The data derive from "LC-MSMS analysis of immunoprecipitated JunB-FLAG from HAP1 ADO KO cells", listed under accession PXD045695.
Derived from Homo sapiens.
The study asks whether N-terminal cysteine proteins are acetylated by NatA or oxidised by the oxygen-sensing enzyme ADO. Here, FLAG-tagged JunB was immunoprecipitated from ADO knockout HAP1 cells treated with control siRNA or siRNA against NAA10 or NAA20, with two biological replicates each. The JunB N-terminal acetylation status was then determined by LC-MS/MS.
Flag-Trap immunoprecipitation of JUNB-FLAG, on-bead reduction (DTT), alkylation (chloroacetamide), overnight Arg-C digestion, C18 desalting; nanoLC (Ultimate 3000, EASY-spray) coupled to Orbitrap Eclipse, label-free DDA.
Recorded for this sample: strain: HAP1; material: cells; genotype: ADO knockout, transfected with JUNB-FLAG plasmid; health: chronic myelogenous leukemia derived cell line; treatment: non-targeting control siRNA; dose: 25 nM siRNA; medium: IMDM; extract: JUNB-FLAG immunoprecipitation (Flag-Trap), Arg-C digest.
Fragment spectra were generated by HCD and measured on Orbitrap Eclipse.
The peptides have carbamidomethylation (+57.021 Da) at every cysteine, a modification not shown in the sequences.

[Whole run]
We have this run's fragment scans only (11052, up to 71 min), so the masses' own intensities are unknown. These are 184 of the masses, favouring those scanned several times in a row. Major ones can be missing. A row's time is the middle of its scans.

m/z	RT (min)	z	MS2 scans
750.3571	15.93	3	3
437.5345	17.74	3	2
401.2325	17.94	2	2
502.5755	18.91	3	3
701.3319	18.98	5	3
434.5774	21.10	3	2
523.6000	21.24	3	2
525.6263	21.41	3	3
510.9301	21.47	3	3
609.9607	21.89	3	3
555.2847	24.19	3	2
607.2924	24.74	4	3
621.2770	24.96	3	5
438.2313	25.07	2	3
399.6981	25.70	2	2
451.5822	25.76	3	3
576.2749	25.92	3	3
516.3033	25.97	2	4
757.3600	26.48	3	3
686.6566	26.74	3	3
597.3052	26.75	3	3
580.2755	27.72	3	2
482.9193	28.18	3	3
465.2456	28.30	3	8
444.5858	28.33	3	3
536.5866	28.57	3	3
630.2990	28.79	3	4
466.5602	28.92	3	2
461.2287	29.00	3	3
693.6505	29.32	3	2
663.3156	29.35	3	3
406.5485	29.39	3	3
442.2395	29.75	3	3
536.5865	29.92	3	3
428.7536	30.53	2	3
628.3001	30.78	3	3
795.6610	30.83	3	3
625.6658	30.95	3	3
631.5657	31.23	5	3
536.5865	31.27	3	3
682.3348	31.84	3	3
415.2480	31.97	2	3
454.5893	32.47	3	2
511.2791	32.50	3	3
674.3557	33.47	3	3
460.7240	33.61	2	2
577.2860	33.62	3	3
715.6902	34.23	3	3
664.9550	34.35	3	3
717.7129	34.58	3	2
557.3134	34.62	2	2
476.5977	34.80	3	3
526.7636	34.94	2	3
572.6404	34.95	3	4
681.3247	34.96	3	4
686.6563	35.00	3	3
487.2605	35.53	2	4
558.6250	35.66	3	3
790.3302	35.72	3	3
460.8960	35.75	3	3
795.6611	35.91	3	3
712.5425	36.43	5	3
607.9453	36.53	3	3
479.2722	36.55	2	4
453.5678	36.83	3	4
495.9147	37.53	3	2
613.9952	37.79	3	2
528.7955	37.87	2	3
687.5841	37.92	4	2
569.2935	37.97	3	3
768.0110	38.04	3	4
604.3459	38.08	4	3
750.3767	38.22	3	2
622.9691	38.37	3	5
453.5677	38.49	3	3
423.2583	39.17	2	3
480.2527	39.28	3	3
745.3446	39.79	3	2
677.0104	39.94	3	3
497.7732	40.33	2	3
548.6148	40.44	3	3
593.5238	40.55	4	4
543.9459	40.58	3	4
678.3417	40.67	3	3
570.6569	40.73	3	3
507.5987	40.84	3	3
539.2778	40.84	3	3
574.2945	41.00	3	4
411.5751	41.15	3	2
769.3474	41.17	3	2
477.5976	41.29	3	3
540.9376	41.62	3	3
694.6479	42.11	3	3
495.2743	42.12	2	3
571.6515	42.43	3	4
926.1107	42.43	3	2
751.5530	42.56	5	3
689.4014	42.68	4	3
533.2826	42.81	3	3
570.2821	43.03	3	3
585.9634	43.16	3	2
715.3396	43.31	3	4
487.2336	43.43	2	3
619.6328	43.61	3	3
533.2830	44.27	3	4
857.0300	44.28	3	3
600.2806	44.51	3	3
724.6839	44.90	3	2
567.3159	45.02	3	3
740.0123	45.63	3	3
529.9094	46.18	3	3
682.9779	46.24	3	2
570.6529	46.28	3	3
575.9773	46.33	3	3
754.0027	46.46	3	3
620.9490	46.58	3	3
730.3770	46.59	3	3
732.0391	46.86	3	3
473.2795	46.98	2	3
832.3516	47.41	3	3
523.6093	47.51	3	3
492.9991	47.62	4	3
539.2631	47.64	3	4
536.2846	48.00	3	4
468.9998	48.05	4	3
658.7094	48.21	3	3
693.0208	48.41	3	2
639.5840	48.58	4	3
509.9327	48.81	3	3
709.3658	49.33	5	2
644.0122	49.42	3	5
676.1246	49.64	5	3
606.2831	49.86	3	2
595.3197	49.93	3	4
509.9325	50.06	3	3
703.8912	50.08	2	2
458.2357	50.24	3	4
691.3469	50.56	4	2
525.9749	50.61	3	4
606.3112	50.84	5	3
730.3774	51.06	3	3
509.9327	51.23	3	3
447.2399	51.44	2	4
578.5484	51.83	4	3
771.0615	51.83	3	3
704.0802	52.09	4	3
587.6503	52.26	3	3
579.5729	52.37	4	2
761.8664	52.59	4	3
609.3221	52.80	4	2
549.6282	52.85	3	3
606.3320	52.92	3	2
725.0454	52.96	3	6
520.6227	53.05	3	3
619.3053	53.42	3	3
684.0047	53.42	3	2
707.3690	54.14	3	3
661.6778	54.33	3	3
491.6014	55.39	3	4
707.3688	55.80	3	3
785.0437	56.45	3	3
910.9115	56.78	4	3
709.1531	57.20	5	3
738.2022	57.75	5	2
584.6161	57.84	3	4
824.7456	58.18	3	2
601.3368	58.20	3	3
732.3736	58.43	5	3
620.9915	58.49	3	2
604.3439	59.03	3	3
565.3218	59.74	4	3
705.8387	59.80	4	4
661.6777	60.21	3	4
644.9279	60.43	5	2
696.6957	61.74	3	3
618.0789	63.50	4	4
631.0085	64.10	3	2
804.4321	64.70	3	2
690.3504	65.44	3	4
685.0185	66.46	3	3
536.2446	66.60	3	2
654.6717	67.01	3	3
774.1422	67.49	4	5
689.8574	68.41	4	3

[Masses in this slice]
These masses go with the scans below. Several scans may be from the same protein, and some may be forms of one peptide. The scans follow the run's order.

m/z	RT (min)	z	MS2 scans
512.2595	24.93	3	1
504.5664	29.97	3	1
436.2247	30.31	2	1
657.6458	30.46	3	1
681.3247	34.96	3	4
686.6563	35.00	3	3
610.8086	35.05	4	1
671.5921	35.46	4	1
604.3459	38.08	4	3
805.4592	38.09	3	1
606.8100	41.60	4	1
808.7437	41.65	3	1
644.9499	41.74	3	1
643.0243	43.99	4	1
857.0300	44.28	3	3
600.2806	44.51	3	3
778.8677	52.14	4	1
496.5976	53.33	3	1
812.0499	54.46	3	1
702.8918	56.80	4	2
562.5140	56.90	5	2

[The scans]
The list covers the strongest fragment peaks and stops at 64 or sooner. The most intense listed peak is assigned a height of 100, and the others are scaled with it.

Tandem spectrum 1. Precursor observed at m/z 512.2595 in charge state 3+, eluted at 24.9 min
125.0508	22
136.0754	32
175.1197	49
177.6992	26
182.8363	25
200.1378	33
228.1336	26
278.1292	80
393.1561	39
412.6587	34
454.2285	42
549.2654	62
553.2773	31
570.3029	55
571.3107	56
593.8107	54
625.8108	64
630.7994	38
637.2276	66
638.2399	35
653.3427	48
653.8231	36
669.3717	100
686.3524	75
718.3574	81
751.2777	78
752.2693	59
Sequence: none found

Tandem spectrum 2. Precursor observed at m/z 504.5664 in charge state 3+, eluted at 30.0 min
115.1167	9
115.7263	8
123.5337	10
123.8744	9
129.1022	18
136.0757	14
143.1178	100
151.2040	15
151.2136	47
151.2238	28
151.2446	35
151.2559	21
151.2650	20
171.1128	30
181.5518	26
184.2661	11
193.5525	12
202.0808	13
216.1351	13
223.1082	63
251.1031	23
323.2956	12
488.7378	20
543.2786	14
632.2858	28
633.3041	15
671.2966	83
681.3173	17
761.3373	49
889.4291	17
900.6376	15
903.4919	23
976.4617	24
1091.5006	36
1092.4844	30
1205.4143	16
Sequence: AVSYDSKEYYMR
Confidence: 99%
From: WD repeat and FYVE domain-containing protein 3 (WDFY3, Q8IZQ1)
Peak labels:
| m/z | ion |
|---|---|
| 143.1178 | a2 |
| 671.2966 | y10^2 |
| 223.1082 | int. SY-CO |
| 761.3373 | y5 |
| 1091.5006 | y8 |
| 171.1128 | b2 |
| 632.2858 | y4 |
| 976.4617 | y7 |
| 251.1031 | int. SY |
| 488.7378 | y7^2 |
| 889.4291 | y6 |
| 136.0757 | imm Y |
| 216.1351 | int. SK |

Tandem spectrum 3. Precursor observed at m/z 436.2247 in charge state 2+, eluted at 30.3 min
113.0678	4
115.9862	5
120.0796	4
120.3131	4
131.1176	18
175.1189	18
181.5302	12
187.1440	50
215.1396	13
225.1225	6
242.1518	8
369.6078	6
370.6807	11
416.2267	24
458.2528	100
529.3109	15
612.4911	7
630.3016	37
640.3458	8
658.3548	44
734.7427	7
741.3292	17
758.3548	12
Sequence: LQGDPWR
Confidence: 99%
From: Up-regulator of cell proliferation (URGCP, Q8TCY9)
Peak labels:
| m/z | ion |
|---|---|
| 458.2528 | y3 |
| 630.3016 | y5 |
| 175.1189 | y1 |
| 741.3292 | y6-NH3 |
| 758.3548 | y6 |
| 370.6807 | y6-H2O^2 |
| 242.1518 | b2 |
| 225.1225 | b2-NH3 |

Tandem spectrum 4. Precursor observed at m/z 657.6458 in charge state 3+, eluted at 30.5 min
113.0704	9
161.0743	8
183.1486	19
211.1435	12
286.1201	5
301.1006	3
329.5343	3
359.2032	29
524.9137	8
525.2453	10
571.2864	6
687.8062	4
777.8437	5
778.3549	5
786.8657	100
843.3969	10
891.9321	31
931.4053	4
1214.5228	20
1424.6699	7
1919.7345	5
Sequence: GMPLPTSSRDASEAPDPSR
Confidence: 90%
From: Transcription elongation factor A protein 2 (TCEA2, Q15560)
Peak labels:
| m/z | ion |
|---|---|
| 786.8657 | y15^2 |
| 891.9321 | y17^2 |
| 359.2032 | y3 |
| 183.1486 | int. PL-CO |
| 211.1435 | int. PL |
| 843.3969 | y16^2 |
| 161.0743 | a2 |
| 571.2864 | y5 |
| 778.3549 | y15-NH3^2 |
| 286.1201 | b3 |
| 687.8062 | y13^2 |

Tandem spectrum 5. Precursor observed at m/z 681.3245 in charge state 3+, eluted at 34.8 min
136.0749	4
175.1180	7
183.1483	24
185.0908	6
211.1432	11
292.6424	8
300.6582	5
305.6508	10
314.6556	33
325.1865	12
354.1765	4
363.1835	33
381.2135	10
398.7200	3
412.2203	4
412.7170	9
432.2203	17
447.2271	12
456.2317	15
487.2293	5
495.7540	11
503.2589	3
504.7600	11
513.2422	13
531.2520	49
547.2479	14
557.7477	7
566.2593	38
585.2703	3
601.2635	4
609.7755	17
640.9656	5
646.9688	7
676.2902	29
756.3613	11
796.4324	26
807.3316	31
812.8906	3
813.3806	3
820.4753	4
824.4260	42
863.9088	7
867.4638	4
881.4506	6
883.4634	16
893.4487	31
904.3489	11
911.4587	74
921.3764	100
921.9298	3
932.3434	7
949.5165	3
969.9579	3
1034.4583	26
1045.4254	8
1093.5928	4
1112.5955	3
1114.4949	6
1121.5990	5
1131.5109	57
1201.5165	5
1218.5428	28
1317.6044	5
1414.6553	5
Sequence: SRDATPPVSPINMEDQER
Confidence: 99%
From: Transcription factor JunB (JUNB, P17275)
Peak labels:
| m/z | ion |
|---|---|
| 921.3764 | y7 |
| 911.4587 | b9 |
| 1131.5109 | y9 |
| 531.2520 | b5 |
| 824.4260 | b8 |
| 566.2593 | y9^2 |
| 314.6556 | b6^2 |
| 363.1835 | b7^2 |
| 893.4487 | b9-H2O |
| 807.3316 | y6 |
| 676.2902 | y5 |
| 1218.5428 | y10 |
| 1034.4583 | y8 |
| 796.4324 | a8 |
| 183.1483 | int. PI-CO |
| 432.2203 | y3 |
| 609.7755 | y10^2 |
| 883.4634 | a9 |
| 456.2317 | b9^2 |
| 547.2479 | y4 |
| 513.2422 | b5-H2O |
| 447.2271 | b9-H2O^2 |
| 325.1865 | int. PIN |
| 211.1432 | int. PI |
| 904.3489 | y7-NH3 |
| 504.7600 | b10^2 |
| 756.3613 | y13^2 |
| 495.7540 | b10-H2O^2 |
| 305.6508 | b6-H2O^2 |
| 381.2135 | int. PPVS |
| 412.7170 | b8^2 |
| 175.1180 | y1 |
| 557.7477 | y9-NH3^2 |
| 185.0908 | int. SP |
| 1317.6044 | y11 |
| 1201.5165 | y10-NH3 |
| 1121.5990 | b11 |
| 1414.6553 | y12 |
| 601.2635 | y10-NH3^2 |
| 354.1765 | b7-H2O^2 |
| 412.2203 | int. SPIN |
| 503.2589 | a5 |
| 585.2703 | int. PINME |

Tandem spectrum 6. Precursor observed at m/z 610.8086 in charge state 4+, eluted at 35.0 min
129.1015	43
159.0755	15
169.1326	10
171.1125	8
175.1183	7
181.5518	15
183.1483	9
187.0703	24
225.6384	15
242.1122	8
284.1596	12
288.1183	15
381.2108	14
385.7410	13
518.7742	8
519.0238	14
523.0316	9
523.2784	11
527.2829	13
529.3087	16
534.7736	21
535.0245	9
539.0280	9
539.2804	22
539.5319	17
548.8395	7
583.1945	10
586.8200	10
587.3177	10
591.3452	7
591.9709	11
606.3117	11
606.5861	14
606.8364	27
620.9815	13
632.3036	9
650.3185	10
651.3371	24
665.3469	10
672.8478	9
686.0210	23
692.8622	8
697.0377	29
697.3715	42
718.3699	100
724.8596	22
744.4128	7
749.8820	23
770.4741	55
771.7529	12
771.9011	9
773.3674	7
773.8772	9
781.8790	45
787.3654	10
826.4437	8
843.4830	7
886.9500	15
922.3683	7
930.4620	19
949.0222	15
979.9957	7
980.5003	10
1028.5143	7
Sequence: DATPPVSPINM[Oxidation]EDQERIKVER
Confidence: 99%
From: Transcription factor JunB (JUNB, P17275)
Peak labels:
| m/z | ion |
|---|---|
| 718.3699 | y18^3 |
| 781.8790 | y12^2 |
| 651.3371 | y10^2 |
| 187.0703 | b2 |
| 686.0210 | y17^3 |
| 749.8820 | y12-CH4SO^2 |
| 539.2804 | y18^4+i |
| 724.8596 | y11^2 |
| 930.4620 | y15^2 |
| 539.5319 | y18^4+2i |
| 529.3087 | y8^2 |
| 159.0755 | a2 |
| 288.1183 | b3 |
| 886.9500 | y14^2 |
| 381.2108 | int. PPVS |
| 284.1596 | int. PVS |
| 587.3177 | y9^2+i |
| 650.3185 | b7-H2O |
| 586.8200 | y9^2 |
| 980.5003 | y16^2+i |
| 539.0280 | y18^4 |
| 692.8622 | y11-CH4SO^2 |
| 773.3674 | y12-NH3^2 |
| 175.1183 | y1 |
| 591.3452 | int. PPVSPI |
| 979.9957 | y16^2 |
| 1028.5143 | y17^2 |

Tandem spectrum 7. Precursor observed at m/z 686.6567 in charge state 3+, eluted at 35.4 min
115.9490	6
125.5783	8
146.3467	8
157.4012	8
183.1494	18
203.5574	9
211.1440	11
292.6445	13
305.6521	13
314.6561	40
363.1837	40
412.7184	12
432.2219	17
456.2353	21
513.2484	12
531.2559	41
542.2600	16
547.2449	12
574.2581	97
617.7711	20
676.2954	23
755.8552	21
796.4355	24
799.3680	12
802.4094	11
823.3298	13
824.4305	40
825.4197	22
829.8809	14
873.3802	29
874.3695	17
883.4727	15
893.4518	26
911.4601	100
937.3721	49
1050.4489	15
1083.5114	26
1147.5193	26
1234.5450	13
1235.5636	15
Compared with scan 5, the neutral mass is about 16.00 Da heavier. Shared peaks include scan 5's b7^2, b8, b8^2, b9, b9^2, y3, y4 and y5. Moved by the same mass, divided by the ion's charge: scan 5's y6 to 823.3298, y7 to 937.3721, y8 to 1050.4489, y9 to 1147.5193, y9^2 to 574.2581.
Sequence: SRDATPPVSPINM[Oxidation]EDQER
Confidence: 99%
From: Transcription factor JunB (JUNB, P17275)
Peak labels:
| m/z | ion |
|---|---|
| 911.4601 | b9 |
| 574.2581 | y9^2 |
| 937.3721 | y7 |
| 531.2559 | b5 |
| 824.4305 | b8 |
| 314.6561 | b6^2 |
| 363.1837 | b7^2 |
| 893.4518 | b9-H2O |
| 1083.5114 | y9-CH4SO |
| 1147.5193 | y9 |
| 796.4355 | a8 |
| 676.2954 | y5 |
| 456.2353 | b9^2 |
| 755.8552 | y13-NH3^2 |
| 617.7711 | y10^2 |
| 183.1494 | int. PI-CO |
| 432.2219 | y3 |
| 542.2600 | y9-CH4SO^2 |
| 883.4727 | a9 |
| 1050.4489 | y8 |
| 823.3298 | y6 |
| 305.6521 | b6-H2O^2 |
| 1234.5450 | y10 |
| 412.7184 | b8^2 |
| 513.2484 | b5-H2O |
| 547.2449 | y4 |
| 211.1440 | int. PI |

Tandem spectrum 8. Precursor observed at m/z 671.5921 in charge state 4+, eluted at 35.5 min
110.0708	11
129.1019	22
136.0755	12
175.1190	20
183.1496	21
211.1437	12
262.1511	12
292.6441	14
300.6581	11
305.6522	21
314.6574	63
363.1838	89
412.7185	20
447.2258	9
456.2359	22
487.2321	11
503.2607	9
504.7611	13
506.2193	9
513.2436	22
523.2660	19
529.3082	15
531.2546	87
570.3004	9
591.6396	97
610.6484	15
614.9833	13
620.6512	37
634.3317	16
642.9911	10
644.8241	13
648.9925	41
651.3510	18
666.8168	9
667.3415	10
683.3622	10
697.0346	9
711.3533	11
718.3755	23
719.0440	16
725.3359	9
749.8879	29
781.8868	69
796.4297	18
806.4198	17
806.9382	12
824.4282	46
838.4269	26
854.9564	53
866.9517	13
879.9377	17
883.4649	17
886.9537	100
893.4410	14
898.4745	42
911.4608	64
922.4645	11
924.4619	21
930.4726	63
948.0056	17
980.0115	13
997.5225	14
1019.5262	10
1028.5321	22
Relative to scan 6, the neutral mass is about 243.13 Da heavier. Recurring here: that scan's y8^2, y10^2, y12^2, y14^2, y15^2, y16^2, y17^2 and y18^3. Moved by the same mass: that scan's b3 to 531.2546 (b5 here).
Sequence: SRDATPPVSPINM[Oxidation]EDQERIKVER
Confidence: 90%
From: Transcription factor JunB (JUNB, P17275)
Peak labels:
| m/z | ion |
|---|---|
| 886.9537 | y14^2 |
| 591.6396 | y14^3 |
| 363.1838 | b7^2 |
| 531.2546 | b5 |
| 781.8868 | y12^2 |
| 911.4608 | b9 |
| 930.4726 | y15^2 |
| 314.6574 | b6^2 |
| 854.9564 | y14-CH4SO^2 |
| 824.4282 | b8 |
| 898.4745 | y15-CH4SO^2 |
| 620.6512 | y15^3 |
| 749.8879 | y12-CH4SO^2 |
| 838.4269 | y13^2 |
| 718.3755 | y18^3 |
| 456.2359 | b9^2 |
| 1028.5321 | y17^2 |
| 513.2436 | b5-H2O |
| 305.6522 | b6-H2O^2 |
| 183.1496 | int. PI-CO |
| 175.1190 | y1 |
| 412.7185 | b8^2 |
| 796.4297 | a8 |
| 651.3510 | y10^2 |
| 883.4649 | a9 |
| 948.0056 | y16-CH4SO^2 |
| 806.4198 | b8-H2O |
| 529.3082 | y8^2 |
| 980.0115 | y16^2 |
| 504.7611 | b10^2 |
| 211.1437 | int. PI |
| 1019.5262 | y17-H2O^2 |
| 667.3415 | precursor-NH3^4 |
| 503.2607 | a5 |
| 447.2258 | b9-H2O^2 |

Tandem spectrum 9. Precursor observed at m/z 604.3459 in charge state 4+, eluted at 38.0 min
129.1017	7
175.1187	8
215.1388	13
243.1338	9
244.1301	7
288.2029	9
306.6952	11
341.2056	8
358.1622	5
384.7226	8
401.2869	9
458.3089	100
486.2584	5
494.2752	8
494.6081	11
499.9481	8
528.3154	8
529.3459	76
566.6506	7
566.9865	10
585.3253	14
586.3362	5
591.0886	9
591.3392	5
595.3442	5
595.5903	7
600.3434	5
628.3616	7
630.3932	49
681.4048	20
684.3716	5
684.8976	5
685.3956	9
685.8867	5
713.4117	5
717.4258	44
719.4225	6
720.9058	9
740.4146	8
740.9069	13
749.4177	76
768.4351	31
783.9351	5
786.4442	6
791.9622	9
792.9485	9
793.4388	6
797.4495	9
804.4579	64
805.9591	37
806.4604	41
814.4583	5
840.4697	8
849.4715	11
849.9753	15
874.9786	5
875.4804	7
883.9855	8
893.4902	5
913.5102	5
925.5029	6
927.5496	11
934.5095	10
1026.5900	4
Sequence: LEDKVKTLKAENAGLSSTAGLLR
Confidence: 99%
From: Transcription factor JunB (JUNB, P17275)
Peak labels:
| m/z | ion |
|---|---|
| 458.3089 | y4 |
| 749.4177 | b14^2 |
| 529.3459 | y5 |
| 804.4579 | y8 |
| 630.3932 | y6 |
| 717.4258 | y7 |
| 806.4604 | b15^2+i |
| 805.9591 | b15^2 |
| 849.9753 | b16^2+i |
| 585.3253 | b5 |
| 215.1388 | a2 |
| 740.9069 | b14-NH3^2 |
| 849.4715 | b16^2 |
| 306.6952 | y6-H2O^2 |
| 927.5496 | b8 |
| 566.9865 | b16^3+i |
| 934.5095 | b18-H2O^2 |
| 243.1338 | b2 |
| 288.2029 | y2 |
| 401.2869 | y3 |
| 720.9058 | b13^2 |
| 499.9481 | b14^3 |
| 175.1187 | y1 |
| 740.4146 | b14-H2O^2 |
| 840.4697 | b16-H2O^2 |
| 883.9855 | b17-H2O^2 |
| 628.3616 | b11^2 |
| 244.1301 | int. DK |
| 566.6506 | b16^3 |
| 786.4442 | y8-H2O |
| 486.2584 | b4 |
| 358.1622 | b3 |

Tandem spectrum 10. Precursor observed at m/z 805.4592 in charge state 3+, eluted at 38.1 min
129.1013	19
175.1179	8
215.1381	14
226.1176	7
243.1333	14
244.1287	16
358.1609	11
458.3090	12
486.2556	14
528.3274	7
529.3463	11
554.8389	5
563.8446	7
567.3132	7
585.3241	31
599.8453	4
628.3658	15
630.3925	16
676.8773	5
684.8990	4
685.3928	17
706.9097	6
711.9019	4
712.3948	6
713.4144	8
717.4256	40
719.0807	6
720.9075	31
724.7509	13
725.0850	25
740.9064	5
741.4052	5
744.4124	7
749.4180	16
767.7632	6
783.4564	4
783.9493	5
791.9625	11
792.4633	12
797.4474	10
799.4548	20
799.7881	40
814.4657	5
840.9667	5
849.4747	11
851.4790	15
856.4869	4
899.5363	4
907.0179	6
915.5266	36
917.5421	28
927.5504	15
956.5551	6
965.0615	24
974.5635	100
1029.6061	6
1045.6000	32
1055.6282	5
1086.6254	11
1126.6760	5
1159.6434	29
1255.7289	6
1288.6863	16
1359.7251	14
Same neutral mass as scan 9, in a different charge state and at about the same time. The peaks in common include that scan's b13^2, b14^2, b16^2, y1, y4, y5, y6 and y7.
Sequence: LEDKVKTLKAENAGLSSTAGLLR
Confidence: 99%
From: Transcription factor JunB (JUNB, P17275)
Peak labels:
| m/z | ion |
|---|---|
| 974.5635 | y10 |
| 717.4256 | y7 |
| 799.7881 | precursor-NH3^3 |
| 915.5266 | y18^2 |
| 1045.6000 | y11 |
| 720.9075 | b13^2 |
| 585.3241 | b5 |
| 1159.6434 | y12 |
| 917.5421 | y9 |
| 725.0850 | y21^3+i |
| 965.0615 | y19^2 |
| 799.4548 | precursor-H2O^3 |
| 685.3928 | b12^2 |
| 1288.6863 | y13 |
| 244.1287 | int. DK |
| 630.3925 | y6 |
| 749.4180 | b14^2 |
| 628.3658 | b11^2 |
| 927.5504 | b8 |
| 851.4790 | y17^2 |
| 1359.7251 | y14 |
| 215.1381 | a2 |
| 243.1333 | b2 |
| 486.2556 | b4 |
| 724.7509 | y21^3 |
| 458.3090 | y4 |
| 849.4747 | b16^2 |
| 1086.6254 | y21^2 |
| 529.3463 | y5 |
| 358.1609 | b3 |
| 797.4474 | b7-NH3 |
| 175.1179 | y1 |
| 713.4144 | b6 |
| 744.4124 | y15^2 |
| 563.8446 | b10^2 |
| 528.3274 | b9^2 |
| 567.3132 | b5-H2O |
| 956.5551 | y10-H2O |
| 907.0179 | y18-NH3^2 |
| 712.3948 | b13-NH3^2 |
| 767.7632 | y22^3 |
| 1255.7289 | b11 |
| 1126.6760 | b10 |
| 554.8389 | b10-H2O^2 |
| 741.4052 | b14-NH3^2+i |
| 814.4657 | b7 |
| 840.9667 | b16-NH3^2 |
| 676.8773 | b12-NH3^2 |
| 740.9064 | b14-NH3^2 |
| 711.9019 | b13-H2O^2 |
| 899.5363 | y9-H2O |

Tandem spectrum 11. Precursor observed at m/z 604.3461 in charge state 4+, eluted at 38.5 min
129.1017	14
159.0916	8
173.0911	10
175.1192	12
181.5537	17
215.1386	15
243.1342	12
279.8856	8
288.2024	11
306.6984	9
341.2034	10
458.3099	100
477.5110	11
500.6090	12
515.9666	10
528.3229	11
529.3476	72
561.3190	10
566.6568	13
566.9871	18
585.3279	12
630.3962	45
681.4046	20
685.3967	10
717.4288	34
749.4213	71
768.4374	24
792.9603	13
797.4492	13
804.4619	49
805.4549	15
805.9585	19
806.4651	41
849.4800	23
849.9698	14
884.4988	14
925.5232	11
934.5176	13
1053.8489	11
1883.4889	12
The same neutral mass as scan 10, at another charge and at about the same time. Recurring here: that scan's b12^2, b14^2, b16^2, y1, y4, y5, y6 and y7.
Sequence: LEDKVKTLKAENAGLSSTAGLLR
Confidence: 99%
From: Transcription factor JunB (JUNB, P17275)
Peak labels:
| m/z | ion |
|---|---|
| 458.3099 | y4 |
| 529.3476 | y5 |
| 749.4213 | b14^2 |
| 804.4619 | y8 |
| 630.3962 | y6 |
| 717.4288 | y7 |
| 849.4800 | b16^2 |
| 805.9585 | b15^2 |
| 566.9871 | b16^3+i |
| 215.1386 | a2 |
| 934.5176 | b18-H2O^2 |
| 797.4492 | b7-NH3 |
| 566.6568 | b16^3 |
| 585.3279 | b5 |
| 175.1192 | y1 |
| 243.1342 | b2 |
| 528.3229 | b9^2 |
| 288.2024 | y2 |
| 685.3967 | b12^2 |
| 173.0911 | int. TA |
| 306.6984 | y6-H2O^2 |

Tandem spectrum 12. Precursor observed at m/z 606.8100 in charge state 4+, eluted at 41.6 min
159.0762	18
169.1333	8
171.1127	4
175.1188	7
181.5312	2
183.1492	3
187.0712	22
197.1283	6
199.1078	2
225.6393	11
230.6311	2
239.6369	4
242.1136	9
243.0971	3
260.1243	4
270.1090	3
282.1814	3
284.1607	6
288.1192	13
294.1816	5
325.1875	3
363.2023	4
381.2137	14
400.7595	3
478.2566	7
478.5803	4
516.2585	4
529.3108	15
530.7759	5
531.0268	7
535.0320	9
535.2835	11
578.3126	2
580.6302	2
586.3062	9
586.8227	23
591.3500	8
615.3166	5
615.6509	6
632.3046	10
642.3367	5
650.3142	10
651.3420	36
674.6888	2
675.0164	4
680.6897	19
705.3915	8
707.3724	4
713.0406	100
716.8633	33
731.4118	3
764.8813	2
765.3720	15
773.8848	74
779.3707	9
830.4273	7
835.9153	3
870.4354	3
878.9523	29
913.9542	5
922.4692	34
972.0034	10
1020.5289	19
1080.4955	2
Compared with scan 6, this peptide measures about 15.99 Da lighter. The peaks in common include that scan's b2, b3, y1, y8^2, y9^2 and y10^2. Shifted by that mass, divided by the ion's charge: scan 6's y11^2 to 716.8633, y12^2 to 773.8848, y14^2 to 878.9523, y15^2 to 922.4692, y16^2 to 972.0034.
Sequence: DATPPVSPINMEDQERIKVER
Confidence: 99%
From: Transcription factor JunB (JUNB, P17275)
Peak labels:
| m/z | ion |
|---|---|
| 713.0406 | y18^3 |
| 773.8848 | y12^2 |
| 651.3420 | y10^2 |
| 922.4692 | y15^2 |
| 716.8633 | y11^2 |
| 878.9523 | y14^2 |
| 586.8227 | y9^2 |
| 187.0712 | b2 |
| 680.6897 | y17^3 |
| 1020.5289 | y17^2 |
| 159.0762 | a2 |
| 529.3108 | y8^2 |
| 765.3720 | b8 |
| 381.2137 | int. PPVS |
| 288.1192 | b3 |
| 535.2835 | y18^4+i |
| 972.0034 | y16^2 |
| 650.3142 | b7-H2O |
| 535.0320 | y18^4 |
| 586.3062 | y14^3 |
| 169.1333 | int. PV-CO |
| 591.3500 | int. PPVSPI |
| 175.1188 | y1 |
| 830.4273 | y13^2 |
| 615.6509 | y15^3+i |
| 197.1283 | int. PV |
| 284.1607 | int. PVS |
| 294.1816 | int. PPV |
| 615.3166 | y15^3 |
| 913.9542 | y15-NH3^2 |
| 642.3367 | y10-H2O^2 |
| 171.1127 | int. TP-CO |
| 516.2585 | y12^3 |
| 260.1243 | a3 |
| 270.1090 | b3-H2O |
| 400.7595 | y6^2 |
| 325.1875 | int. PIN |
| 870.4354 | y14-NH3^2 |
| 199.1078 | int. TP |
| 578.3126 | y9-NH3^2 |
| 764.8813 | y12-H2O^2 |

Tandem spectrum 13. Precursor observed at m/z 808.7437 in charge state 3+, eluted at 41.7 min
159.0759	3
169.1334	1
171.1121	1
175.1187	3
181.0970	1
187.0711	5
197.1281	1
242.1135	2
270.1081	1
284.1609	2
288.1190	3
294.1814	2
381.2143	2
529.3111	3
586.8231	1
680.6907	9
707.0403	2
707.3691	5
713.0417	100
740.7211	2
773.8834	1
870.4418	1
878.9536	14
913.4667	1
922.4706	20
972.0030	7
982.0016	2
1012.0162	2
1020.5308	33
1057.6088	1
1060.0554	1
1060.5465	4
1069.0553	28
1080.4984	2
Same neutral mass as scan 12, in a different charge state and at about the same time. Recurring here: scan 12's y8^2, y9^2, y12^2, y14^2, y15^2, y16^2, y17^2 and y18^3.
Sequence: DATPPVSPINMEDQERIKVER
Confidence: 99%
From: Transcription factor JunB (JUNB, P17275)
Peak labels:
| m/z | ion |
|---|---|
| 713.0417 | y18^3 |
| 1020.5308 | y17^2 |
| 1069.0553 | y18^2 |
| 922.4706 | y15^2 |
| 878.9536 | y14^2 |
| 972.0030 | y16^2 |
| 187.0711 | b2 |
| 1060.5465 | y18-NH3^2 |
| 288.1190 | b3 |
| 159.0759 | a2 |
| 175.1187 | y1 |
| 529.3111 | y8^2 |
| 294.1814 | int. PPV |
| 1012.0162 | y17-NH3^2 |
| 381.2143 | int. PPVS |
| 284.1609 | int. PVS |
| 1057.6088 | y8 |
| 169.1334 | int. PV-CO |
| 1060.0554 | y18-H2O^2 |
| 270.1081 | b3-H2O |
| 773.8834 | y12^2 |
| 870.4418 | y14-NH3^2 |
| 586.8231 | y9^2 |
| 197.1281 | int. PV |
| 913.4667 | y15-H2O^2 |

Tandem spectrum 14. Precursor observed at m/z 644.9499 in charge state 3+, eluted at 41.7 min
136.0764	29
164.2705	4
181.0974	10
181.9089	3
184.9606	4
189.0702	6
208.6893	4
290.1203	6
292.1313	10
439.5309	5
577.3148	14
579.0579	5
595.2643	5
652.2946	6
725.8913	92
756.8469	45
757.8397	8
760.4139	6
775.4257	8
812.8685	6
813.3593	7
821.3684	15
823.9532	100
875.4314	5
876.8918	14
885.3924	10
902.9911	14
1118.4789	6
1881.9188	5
Sequence: YQEPRWEEYGPCYR
Confidence: 90%
From: Centriole, cilia and spindle-associated protein (CCSAP, Q6IQ19)
Peak labels:
| m/z | ion |
|---|---|
| 756.8469 | y11^2 |
| 136.0764 | imm Y |
| 821.3684 | y12^2 |
| 876.8918 | y13-NH3^2 |
| 292.1313 | b2 |
| 885.3924 | y13^2 |
| 1118.4789 | b8 |
| 652.2946 | y5 |
| 595.2643 | y4 |

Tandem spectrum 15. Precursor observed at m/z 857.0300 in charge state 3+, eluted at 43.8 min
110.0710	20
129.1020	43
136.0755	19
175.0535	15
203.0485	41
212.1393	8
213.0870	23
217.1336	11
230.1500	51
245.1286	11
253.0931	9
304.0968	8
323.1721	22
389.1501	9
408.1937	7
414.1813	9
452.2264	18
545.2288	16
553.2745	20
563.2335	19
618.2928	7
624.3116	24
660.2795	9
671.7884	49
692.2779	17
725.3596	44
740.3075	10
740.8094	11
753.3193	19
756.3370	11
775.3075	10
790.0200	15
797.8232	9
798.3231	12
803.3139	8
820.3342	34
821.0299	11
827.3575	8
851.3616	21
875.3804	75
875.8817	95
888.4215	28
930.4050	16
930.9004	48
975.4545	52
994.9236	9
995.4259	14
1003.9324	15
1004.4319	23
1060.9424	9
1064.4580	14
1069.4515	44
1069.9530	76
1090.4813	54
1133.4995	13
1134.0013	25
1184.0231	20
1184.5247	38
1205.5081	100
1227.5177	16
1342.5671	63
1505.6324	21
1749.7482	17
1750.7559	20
Sequence: [Acetyl]-CTKMEQPFYHDDSYTATGYGR
Confidence: 99%
From: Transcription factor JunB (JUNB, P17275)
Peak labels:
| m/z | ion |
|---|---|
| 1205.5081 | y11 |
| 875.8817 | y15^2+i |
| 1069.9530 | y18^2+i |
| 875.3804 | y15^2 |
| 1342.5671 | y12 |
| 1090.4813 | y10 |
| 975.4545 | y9 |
| 230.1500 | int. TK |
| 671.7884 | y12^2 |
| 930.9004 | y16-NH3^2 |
| 725.3596 | y7 |
| 1069.4515 | y18^2 |
| 203.0485 | b1 |
| 1184.5247 | y20^2+i |
| 820.3342 | b6 |
| 888.4215 | y8 |
| 1134.0013 | y19^2+i |
| 624.3116 | y6 |
| 1004.4319 | y17^2+i |
| 1505.6324 | y13 |
| 851.3616 | precursor-NH3^3 |
| 110.0710 | imm H |
| 1750.7559 | y15+i |
| 1184.0231 | y20^2 |
| 553.2745 | y5 |
| 753.3193 | y13^2 |
| 136.0755 | imm Y |
| 563.2335 | b4 |
| 452.2264 | y4 |
| 1749.7482 | y15 |
| 692.2779 | b5 |
| 930.4050 | y16-H2O^2 |
| 1227.5177 | b9 |
| 175.0535 | a1 |
| 1003.9324 | y17^2 |
| 1064.4580 | b8 |
| 995.4259 | y17-NH3^2 |
| 1133.4995 | y19^2 |
| 798.3231 | b12^2+i |
| 217.1336 | int. PF-CO |
| 740.8094 | b11^2+i |
| 245.1286 | int. PF |
| 740.3075 | b11^2 |
| 775.3075 | int. PFYHDD |
| 994.9236 | y17-H2O^2 |
| 414.1813 | b3-H2O |
| 797.8232 | b12^2 |
| 389.1501 | int. MEQ |
| 253.0931 | int. HD |
| 1060.9424 | y18-NH3^2 |
| 660.2795 | int. PFYHD |
| 304.0968 | b2 |
| 803.3139 | b6-NH3 |
| 212.1393 | int. TK-H2O |
| 408.1937 | int. PFY |

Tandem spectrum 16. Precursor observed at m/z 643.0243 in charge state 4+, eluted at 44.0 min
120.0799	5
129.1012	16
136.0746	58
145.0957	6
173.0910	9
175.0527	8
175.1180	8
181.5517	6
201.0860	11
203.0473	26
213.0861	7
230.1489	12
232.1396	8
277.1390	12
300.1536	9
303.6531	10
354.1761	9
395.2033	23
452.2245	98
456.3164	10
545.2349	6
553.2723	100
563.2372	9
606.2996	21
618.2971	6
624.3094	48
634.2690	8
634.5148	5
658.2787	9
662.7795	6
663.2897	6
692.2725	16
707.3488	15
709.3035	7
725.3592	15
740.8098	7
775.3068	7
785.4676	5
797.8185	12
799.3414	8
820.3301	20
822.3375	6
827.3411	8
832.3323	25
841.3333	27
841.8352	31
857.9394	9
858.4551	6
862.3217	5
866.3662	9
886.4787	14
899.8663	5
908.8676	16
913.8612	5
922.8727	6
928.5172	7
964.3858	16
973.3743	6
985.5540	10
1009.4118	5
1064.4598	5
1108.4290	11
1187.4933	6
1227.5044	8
The same neutral mass as scan 15, in a different charge state and at about the same time. Recurring here: scan 15's b6, b8, b9, b12^2, y4, y5, y6 and y7.
Sequence: [Acetyl]-CTKMEQPFYHDDSYTATGYGR
Confidence: 99%
From: Transcription factor JunB (JUNB, P17275)
Peak labels:
| m/z | ion |
|---|---|
| 553.2723 | y5 |
| 452.2245 | y4 |
| 136.0746 | imm Y |
| 624.3094 | y6 |
| 841.8352 | b13^2+i |
| 841.3333 | b13^2 |
| 203.0473 | b1 |
| 832.3323 | b13-H2O^2 |
| 395.2033 | y3 |
| 606.2996 | y6-H2O |
| 820.3301 | b6 |
| 964.3858 | b15-H2O^2 |
| 692.2725 | b5 |
| 725.3592 | y7 |
| 707.3488 | y7-H2O |
| 797.8185 | b12^2 |
| 230.1489 | int. TK |
| 277.1390 | y5^2 |
| 303.6531 | y6-H2O^2 |
| 866.3662 | y15-H2O^2 |
| 173.0910 | int. TA |
| 563.2372 | b4 |
| 354.1761 | y7-H2O^2 |
| 175.1180 | y1 |
| 1227.5044 | b9 |
| 232.1396 | y2 |
| 175.0527 | a1 |
| 775.3068 | int. PFYHDD |
| 922.8727 | b14^2 |
| 662.7795 | y12-H2O^2 |
| 145.0957 | int. TA-CO |
| 1187.4933 | y11-H2O |
| 120.0799 | imm F |
| 1064.4598 | b8 |
| 913.8612 | b14-H2O^2 |

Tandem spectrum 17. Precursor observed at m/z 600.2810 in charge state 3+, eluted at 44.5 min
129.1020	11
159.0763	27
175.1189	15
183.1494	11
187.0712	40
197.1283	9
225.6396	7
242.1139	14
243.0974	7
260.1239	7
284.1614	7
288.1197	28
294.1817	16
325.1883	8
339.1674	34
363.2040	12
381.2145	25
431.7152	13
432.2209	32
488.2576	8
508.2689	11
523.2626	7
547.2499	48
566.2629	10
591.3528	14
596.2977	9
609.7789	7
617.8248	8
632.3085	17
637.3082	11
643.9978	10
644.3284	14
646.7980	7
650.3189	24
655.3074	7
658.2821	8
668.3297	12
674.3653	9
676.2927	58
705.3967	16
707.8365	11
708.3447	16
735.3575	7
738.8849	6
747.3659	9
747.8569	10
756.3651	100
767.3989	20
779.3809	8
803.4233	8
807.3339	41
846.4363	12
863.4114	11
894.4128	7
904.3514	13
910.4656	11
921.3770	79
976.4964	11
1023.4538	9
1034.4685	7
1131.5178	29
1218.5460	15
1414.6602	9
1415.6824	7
Relative to scan 5, the neutral mass is about 243.13 Da lighter. Shared peaks include scan 5's y7, y8, y9, y9^2, y10, y10^2, y12 and y13^2. Moved by the same mass: that scan's b5 to 288.1197 (b3 here), b9 to 668.3297 (b7 here).
Sequence: DATPPVSPINMEDQER
Confidence: 99%
From: Transcription factor JunB (JUNB, P17275)
Peak labels:
| m/z | ion |
|---|---|
| 756.3651 | y13^2 |
| 921.3770 | y7 |
| 676.2927 | y5 |
| 547.2499 | y4 |
| 807.3339 | y6 |
| 187.0712 | b2 |
| 432.2209 | y3 |
| 1131.5178 | y9 |
| 288.1197 | b3 |
| 159.0763 | a2 |
| 381.2145 | int. PPVS |
| 650.3189 | b7-H2O |
| 294.1817 | int. PPV |
| 175.1189 | y1 |
| 1218.5460 | y10 |
| 591.3528 | int. PPVSPI |
| 904.3514 | y7-NH3 |
| 668.3297 | b7 |
| 707.8365 | y12^2 |
| 566.2629 | y9^2 |
| 747.8569 | y13-NH3^2 |
| 1414.6602 | y12 |
| 197.1283 | int. PV |
| 747.3659 | b8-H2O |
| 325.1883 | int. PIN |
| 658.2821 | y5-H2O |
| 260.1239 | a3 |
| 1034.4685 | y8 |
| 284.1614 | int. PVS |
| 609.7789 | y10^2 |
Probably mixed in: TGTYRQLFHPEQLITGKEDAANNYAR (5+, m/z 599.50): y4 523.2626, y5 637.3082, y6 708.3447, y7 779.3809, y8 894.4128, y9 1023.4538

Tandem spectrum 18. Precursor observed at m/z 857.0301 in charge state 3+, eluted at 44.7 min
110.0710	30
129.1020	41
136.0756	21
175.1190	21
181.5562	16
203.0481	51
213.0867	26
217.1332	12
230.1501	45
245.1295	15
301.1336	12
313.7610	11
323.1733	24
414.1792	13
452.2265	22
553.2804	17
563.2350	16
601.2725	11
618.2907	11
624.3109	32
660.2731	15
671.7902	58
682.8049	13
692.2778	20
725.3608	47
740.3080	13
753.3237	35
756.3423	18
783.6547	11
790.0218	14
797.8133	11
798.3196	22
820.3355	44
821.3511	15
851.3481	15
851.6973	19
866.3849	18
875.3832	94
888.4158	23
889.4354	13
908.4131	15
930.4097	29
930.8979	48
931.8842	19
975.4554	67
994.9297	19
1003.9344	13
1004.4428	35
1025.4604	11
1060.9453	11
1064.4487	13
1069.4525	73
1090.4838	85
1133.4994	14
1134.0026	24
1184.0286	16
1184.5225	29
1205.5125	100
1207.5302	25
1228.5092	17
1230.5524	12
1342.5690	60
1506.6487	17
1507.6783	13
The same precursor as scan 15. Shared peaks include that scan's y12, y12^2, y13^2, y15^2, y17^2, y18^2, y19^2 and y20^2.
Sequence: [Acetyl]-CTKMEQPFYHDDSYTATGYGR
Confidence: 99%
From: Transcription factor JunB (JUNB, P17275)
Peak labels:
| m/z | ion |
|---|---|
| 1205.5125 | y11 |
| 875.3832 | y15^2 |
| 1090.4838 | y10 |
| 1069.4525 | y18^2 |
| 975.4554 | y9 |
| 1342.5690 | y12 |
| 671.7902 | y12^2 |
| 203.0481 | b1 |
| 930.8979 | y16-NH3^2 |
| 725.3608 | y7 |
| 230.1501 | int. TK |
| 820.3355 | b6 |
| 753.3237 | y13^2 |
| 624.3109 | y6 |
| 110.0710 | imm H |
| 930.4097 | y16-H2O^2 |
| 1184.5225 | y20^2+i |
| 1134.0026 | y19^2+i |
| 888.4158 | y8 |
| 452.2265 | y4 |
| 136.0756 | imm Y |
| 175.1190 | y1 |
| 692.2778 | b5 |
| 994.9297 | y17-H2O^2 |
| 866.3849 | y15-H2O^2 |
| 553.2804 | y5 |
| 563.2350 | b4 |
| 1184.0286 | y20^2 |
| 851.3481 | precursor-NH3^3 |
| 245.1295 | int. PF |
| 1133.4994 | y19^2 |
| 1064.4487 | b8 |
| 740.3080 | b11^2 |
| 1003.9344 | y17^2 |
| 414.1792 | b3-H2O |
| 217.1332 | int. PF-CO |
| 1060.9453 | y18-NH3^2 |
| 797.8133 | b12^2 |

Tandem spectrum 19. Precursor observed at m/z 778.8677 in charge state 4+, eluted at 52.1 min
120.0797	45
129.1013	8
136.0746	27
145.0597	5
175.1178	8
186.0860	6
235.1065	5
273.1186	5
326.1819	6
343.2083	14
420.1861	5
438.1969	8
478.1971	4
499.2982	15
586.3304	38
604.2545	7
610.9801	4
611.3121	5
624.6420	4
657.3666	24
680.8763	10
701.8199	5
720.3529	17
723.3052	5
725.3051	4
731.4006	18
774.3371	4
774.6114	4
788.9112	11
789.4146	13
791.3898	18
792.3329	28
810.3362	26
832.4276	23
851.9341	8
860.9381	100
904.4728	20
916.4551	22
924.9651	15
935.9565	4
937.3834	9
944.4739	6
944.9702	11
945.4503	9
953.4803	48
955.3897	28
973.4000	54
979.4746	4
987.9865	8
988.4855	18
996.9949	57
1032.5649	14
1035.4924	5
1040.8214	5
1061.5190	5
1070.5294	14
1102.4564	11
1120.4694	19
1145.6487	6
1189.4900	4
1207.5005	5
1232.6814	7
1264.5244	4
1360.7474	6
Sequence: GPGPEGGGGGSYFSGQGSDTGASLKLASSELER
Confidence: 95%
From: Transcription factor JunB (JUNB, P17275)
Peak labels:
| m/z | ion |
|---|---|
| 860.9381 | y17^2 |
| 996.9949 | y20^2 |
| 973.4000 | b12 |
| 953.4803 | y19^2 |
| 120.0797 | imm F |
| 955.3897 | b12-H2O |
| 792.3329 | b11-H2O |
| 136.0746 | imm Y |
| 810.3362 | b11 |
| 832.4276 | y16^2 |
| 916.4551 | y18-NH3^2 |
| 904.4728 | y8 |
| 1120.4694 | b13 |
| 791.3898 | y7 |
| 988.4855 | y20-NH3^2 |
| 731.4006 | y14^2 |
| 720.3529 | y6 |
| 924.9651 | y18^2 |
| 1032.5649 | y9 |
| 1070.5294 | y21^2 |
| 789.4146 | y15^2+i |
| 788.9112 | y15^2 |
| 1102.4564 | b13-H2O |
| 944.9702 | y19-NH3^2 |
| 680.8763 | y13^2 |
| 438.1969 | b5 |
| 851.9341 | y17-H2O^2 |
| 175.1178 | y1 |
| 987.9865 | y20-H2O^2 |
| 1232.6814 | y11 |
| 1360.7474 | y13 |
| 1145.6487 | y10 |
| 186.0860 | int. GQ |
| 944.4739 | y19-H2O^2 |
| 235.1065 | int. FS |
| 273.1186 | int. SGQ |
| 145.0597 | int. GS |
| 420.1861 | b5-H2O |
| 1207.5005 | b14 |
| 723.3052 | b10 |
| 1061.5190 | y21-H2O^2 |
| 1264.5244 | b15 |
| 1189.4900 | b14-H2O |
| 774.6114 | precursor-NH3^4 |

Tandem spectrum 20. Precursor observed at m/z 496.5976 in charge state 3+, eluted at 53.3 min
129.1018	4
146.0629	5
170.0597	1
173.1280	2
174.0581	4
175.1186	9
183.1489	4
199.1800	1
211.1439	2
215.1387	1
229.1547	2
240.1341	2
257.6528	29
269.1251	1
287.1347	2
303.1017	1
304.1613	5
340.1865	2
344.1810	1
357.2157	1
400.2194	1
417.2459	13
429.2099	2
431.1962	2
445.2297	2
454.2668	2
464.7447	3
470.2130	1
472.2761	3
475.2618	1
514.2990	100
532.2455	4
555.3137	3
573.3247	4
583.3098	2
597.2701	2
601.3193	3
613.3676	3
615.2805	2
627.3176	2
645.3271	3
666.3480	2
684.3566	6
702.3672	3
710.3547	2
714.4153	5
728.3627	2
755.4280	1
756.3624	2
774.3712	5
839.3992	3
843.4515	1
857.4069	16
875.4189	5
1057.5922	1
Sequence: [Acetyl]-MEKTLETVPLER
Confidence: 99%
From: Heterogeneous nuclear ribonucleoproteins A2/B1 (HNRNPA2B1, P22626)
Peak labels:
| m/z | ion |
|---|---|
| 514.2990 | y4 |
| 257.6528 | y4^2 |
| 857.4069 | b7-H2O |
| 417.2459 | y3 |
| 175.1186 | y1 |
| 146.0629 | a1 |
| 774.3712 | b6 |
| 875.4189 | b7 |
| 714.4153 | y6 |
| 304.1613 | y2 |
| 174.0581 | b1 |
| 183.1489 | int. PL-CO |
| 532.2455 | b4 |
| 645.3271 | b5 |
| 472.2761 | int. EKTL |
| 613.3676 | y5 |
| 627.3176 | b5-H2O |
| 756.3624 | b6-H2O |
| 287.1347 | y2-NH3 |
| 431.1962 | b3 |
| 211.1439 | int. PL |
| 340.1865 | int. PLE |
| 445.2297 | int. TLET |
| 429.2099 | b7-H2O^2 |
| 344.1810 | int. TLE |
| 1057.5922 | y9 |
| 215.1387 | int. TL |
| 843.4515 | y7 |
| 303.1017 | b2 |
| 400.2194 | y3-NH3 |

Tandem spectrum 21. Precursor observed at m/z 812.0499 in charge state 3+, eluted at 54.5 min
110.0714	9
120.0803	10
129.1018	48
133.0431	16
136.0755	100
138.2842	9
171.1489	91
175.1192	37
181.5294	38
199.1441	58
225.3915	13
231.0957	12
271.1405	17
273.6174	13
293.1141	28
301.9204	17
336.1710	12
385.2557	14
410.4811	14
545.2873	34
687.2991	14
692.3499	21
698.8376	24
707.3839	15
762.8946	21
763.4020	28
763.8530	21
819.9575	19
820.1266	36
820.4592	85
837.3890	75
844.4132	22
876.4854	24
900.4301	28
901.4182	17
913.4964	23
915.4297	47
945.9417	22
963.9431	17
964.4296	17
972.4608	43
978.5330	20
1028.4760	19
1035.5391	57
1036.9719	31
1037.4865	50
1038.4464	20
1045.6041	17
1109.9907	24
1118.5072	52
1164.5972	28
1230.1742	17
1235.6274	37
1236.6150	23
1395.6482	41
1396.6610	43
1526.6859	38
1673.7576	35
Sequence: VVYENGVFMCAEGTGKFCPLR
Confidence: 99%
From: Dihydropyrimidinase-related protein 5 (DPYSL5, Q9BPU6)
Peak labels:
| m/z | ion |
|---|---|
| 136.0755 | imm Y |
| 171.1489 | a2 |
| 820.4592 | y6 |
| 837.3890 | y14^2 |
| 199.1441 | b2 |
| 1035.5391 | y9 |
| 1118.5072 | y19^2 |
| 915.4297 | y16^2 |
| 972.4608 | y17^2 |
| 1396.6610 | y12+i |
| 1395.6482 | y12 |
| 1526.6859 | y13 |
| 175.1192 | y1 |
| 1235.6274 | y11 |
| 1673.7576 | y14 |
| 545.2873 | y4 |
| 1036.9719 | y18^2 |
| 1164.5972 | y10 |
| 293.1141 | int. YE |
| 1109.9907 | y19-NH3^2 |
| 763.8530 | y13^2 |
| 692.3499 | y5 |
| 978.5330 | y8 |
| 1028.4760 | y18-NH3^2 |
| 271.1405 | int. NGV |
| 963.9431 | y17-NH3^2 |
| 133.0431 | imm C(cam) |
| 385.2557 | y3 |
| 120.0803 | imm F |

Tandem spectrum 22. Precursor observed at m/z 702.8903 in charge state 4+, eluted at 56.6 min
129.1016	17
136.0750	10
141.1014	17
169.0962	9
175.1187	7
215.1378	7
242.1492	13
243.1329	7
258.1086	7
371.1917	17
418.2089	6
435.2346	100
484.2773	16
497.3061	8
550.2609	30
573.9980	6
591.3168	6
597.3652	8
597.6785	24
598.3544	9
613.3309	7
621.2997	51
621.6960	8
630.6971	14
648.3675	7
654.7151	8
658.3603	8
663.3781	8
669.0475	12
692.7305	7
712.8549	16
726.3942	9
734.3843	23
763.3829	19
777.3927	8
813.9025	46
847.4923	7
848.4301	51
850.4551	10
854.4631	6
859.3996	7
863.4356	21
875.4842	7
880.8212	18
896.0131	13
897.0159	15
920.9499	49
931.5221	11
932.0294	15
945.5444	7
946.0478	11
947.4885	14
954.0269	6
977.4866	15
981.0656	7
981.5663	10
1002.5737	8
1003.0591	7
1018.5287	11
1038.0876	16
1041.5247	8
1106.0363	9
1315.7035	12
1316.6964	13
Sequence: APGGLSLHDYKLLKPSLAVNLADPYR
Confidence: 90%
From: Transcription factor JunB (JUNB, P17275)
Peak labels:
| m/z | ion |
|---|---|
| 435.2346 | y3 |
| 621.2997 | y5 |
| 848.4301 | b9 |
| 550.2609 | y4 |
| 597.6785 | b17^3 |
| 734.3843 | y6 |
| 880.8212 | y24^3 |
| 141.1014 | a2 |
| 1038.0876 | b20^2 |
| 932.0294 | b18^2+i |
| 947.4885 | y8 |
| 896.0131 | b17^2 |
| 1316.6964 | y12+i |
| 1315.7035 | y12 |
| 931.5221 | b18^2 |
| 1018.5287 | y9 |
| 981.5663 | b19^2+i |
| 136.0750 | imm Y |
| 169.0962 | b2 |
| 658.3603 | y12^2 |
| 981.0656 | b19^2 |
| 175.1187 | y1 |
| 692.7305 | y18^3 |
| 418.2089 | y3-NH3 |
Probably mixed in: IQEIIEQLDVTTSEYEKEKLNER (4+, m/z 702.61): b2 242.1492, b3 371.1917, b4 484.2773, b5 597.3652, b7 854.4631

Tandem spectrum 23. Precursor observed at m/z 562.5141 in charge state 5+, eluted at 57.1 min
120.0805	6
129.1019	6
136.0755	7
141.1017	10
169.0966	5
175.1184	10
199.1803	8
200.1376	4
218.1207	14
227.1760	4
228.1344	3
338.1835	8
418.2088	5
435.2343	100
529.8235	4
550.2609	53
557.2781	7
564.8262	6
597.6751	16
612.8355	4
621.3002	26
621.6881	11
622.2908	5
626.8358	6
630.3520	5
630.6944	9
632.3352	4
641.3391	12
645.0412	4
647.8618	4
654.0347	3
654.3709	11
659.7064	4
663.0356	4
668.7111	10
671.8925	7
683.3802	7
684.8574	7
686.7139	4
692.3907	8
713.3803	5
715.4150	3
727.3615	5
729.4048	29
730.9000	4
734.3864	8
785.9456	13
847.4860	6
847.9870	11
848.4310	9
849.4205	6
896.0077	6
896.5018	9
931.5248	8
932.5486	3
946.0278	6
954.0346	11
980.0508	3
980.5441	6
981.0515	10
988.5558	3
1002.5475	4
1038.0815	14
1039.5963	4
The same neutral mass as scan 22, in a different charge state. Recurring here: that scan's b18^2, b19^2, b20^2, y1, y3, y4, y5 and y6.
Sequence: APGGLSLHDYKLLKPSLAVNLADPYR
Confidence: 99%
From: Transcription factor JunB (JUNB, P17275)
Peak labels:
| m/z | ion |
|---|---|
| 435.2343 | y3 |
| 550.2609 | y4 |
| 621.3002 | y5 |
| 597.6751 | b17^3 |
| 218.1207 | y3^2 |
| 1038.0815 | b20^2 |
| 654.3709 | b19^3 |
| 141.1017 | a2 |
| 175.1184 | y1 |
| 981.0515 | b19^2 |
| 848.4310 | b9 |
| 896.5018 | b17^2+i |
| 199.1803 | int. LL-CO |
| 692.3907 | b20^3 |
| 931.5248 | b18^2 |
| 734.3864 | y6 |
| 338.1835 | y2 |
| 136.0755 | imm Y |
| 683.3802 | b13^2 |
| 626.8358 | b12^2 |
| 896.0077 | b17^2 |
| 418.2088 | y3-NH3 |
| 169.0966 | b2 |
| 200.1376 | int. NL-CO |
| 227.1760 | int. LL |
| 228.1344 | int. NL |

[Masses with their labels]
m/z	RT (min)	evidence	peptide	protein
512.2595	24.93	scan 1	unassigned	-
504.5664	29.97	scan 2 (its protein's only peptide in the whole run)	AVSYDSKEYYMR	WDFY3 (rests on one peptide)
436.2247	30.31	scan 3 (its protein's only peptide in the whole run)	LQGDPWR	URGCP (rests on one peptide)
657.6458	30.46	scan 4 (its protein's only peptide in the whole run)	GMPLPTSSRDASEAPDPSR	TCEA2 (rests on one peptide)
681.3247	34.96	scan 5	SRDATPPVSPINMEDQER	JUNB
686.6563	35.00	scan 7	SRDATPPVSPINM[Oxidation]EDQER	JUNB
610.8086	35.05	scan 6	DATPPVSPINM[Oxidation]EDQERIKVER	JUNB
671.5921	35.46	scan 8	SRDATPPVSPINM[Oxidation]EDQERIKVER	JUNB
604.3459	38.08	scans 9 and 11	LEDKVKTLKAENAGLSSTAGLLR	JUNB
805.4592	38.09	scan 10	LEDKVKTLKAENAGLSSTAGLLR	JUNB
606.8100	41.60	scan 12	DATPPVSPINMEDQERIKVER	JUNB
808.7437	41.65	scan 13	DATPPVSPINMEDQERIKVER	JUNB
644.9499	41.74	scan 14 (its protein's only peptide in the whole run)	YQEPRWEEYGPCYR	CCSAP (rests on one peptide)
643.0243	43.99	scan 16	[Acetyl]-CTKMEQPFYHDDSYTATGYGR	JUNB
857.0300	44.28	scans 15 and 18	[Acetyl]-CTKMEQPFYHDDSYTATGYGR	JUNB
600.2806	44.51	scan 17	DATPPVSPINMEDQER	JUNB
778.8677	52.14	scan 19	GPGPEGGGGGSYFSGQGSDTGASLKLASSELER	JUNB
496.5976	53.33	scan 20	[Acetyl]-MEKTLETVPLER	HNRNPA2B1
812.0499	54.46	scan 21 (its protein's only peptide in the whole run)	VVYENGVFMCAEGTGKFCPLR	DPYSL5 (rests on one peptide)
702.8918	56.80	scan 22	APGGLSLHDYKLLKPSLAVNLADPYR	JUNB
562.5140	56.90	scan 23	APGGLSLHDYKLLKPSLAVNLADPYR	JUNB

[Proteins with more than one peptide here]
- Scans 5, 6, 7, 8, 9, 10, 11, 12, 13, 15, 16, 17, 18, 19, 22 and 23: 8 peptides of Transcription factor JunB (JUNB, P17275). These scans cover residues 2-48, 57-89, 251-273 and 296-318 of its 347 residues.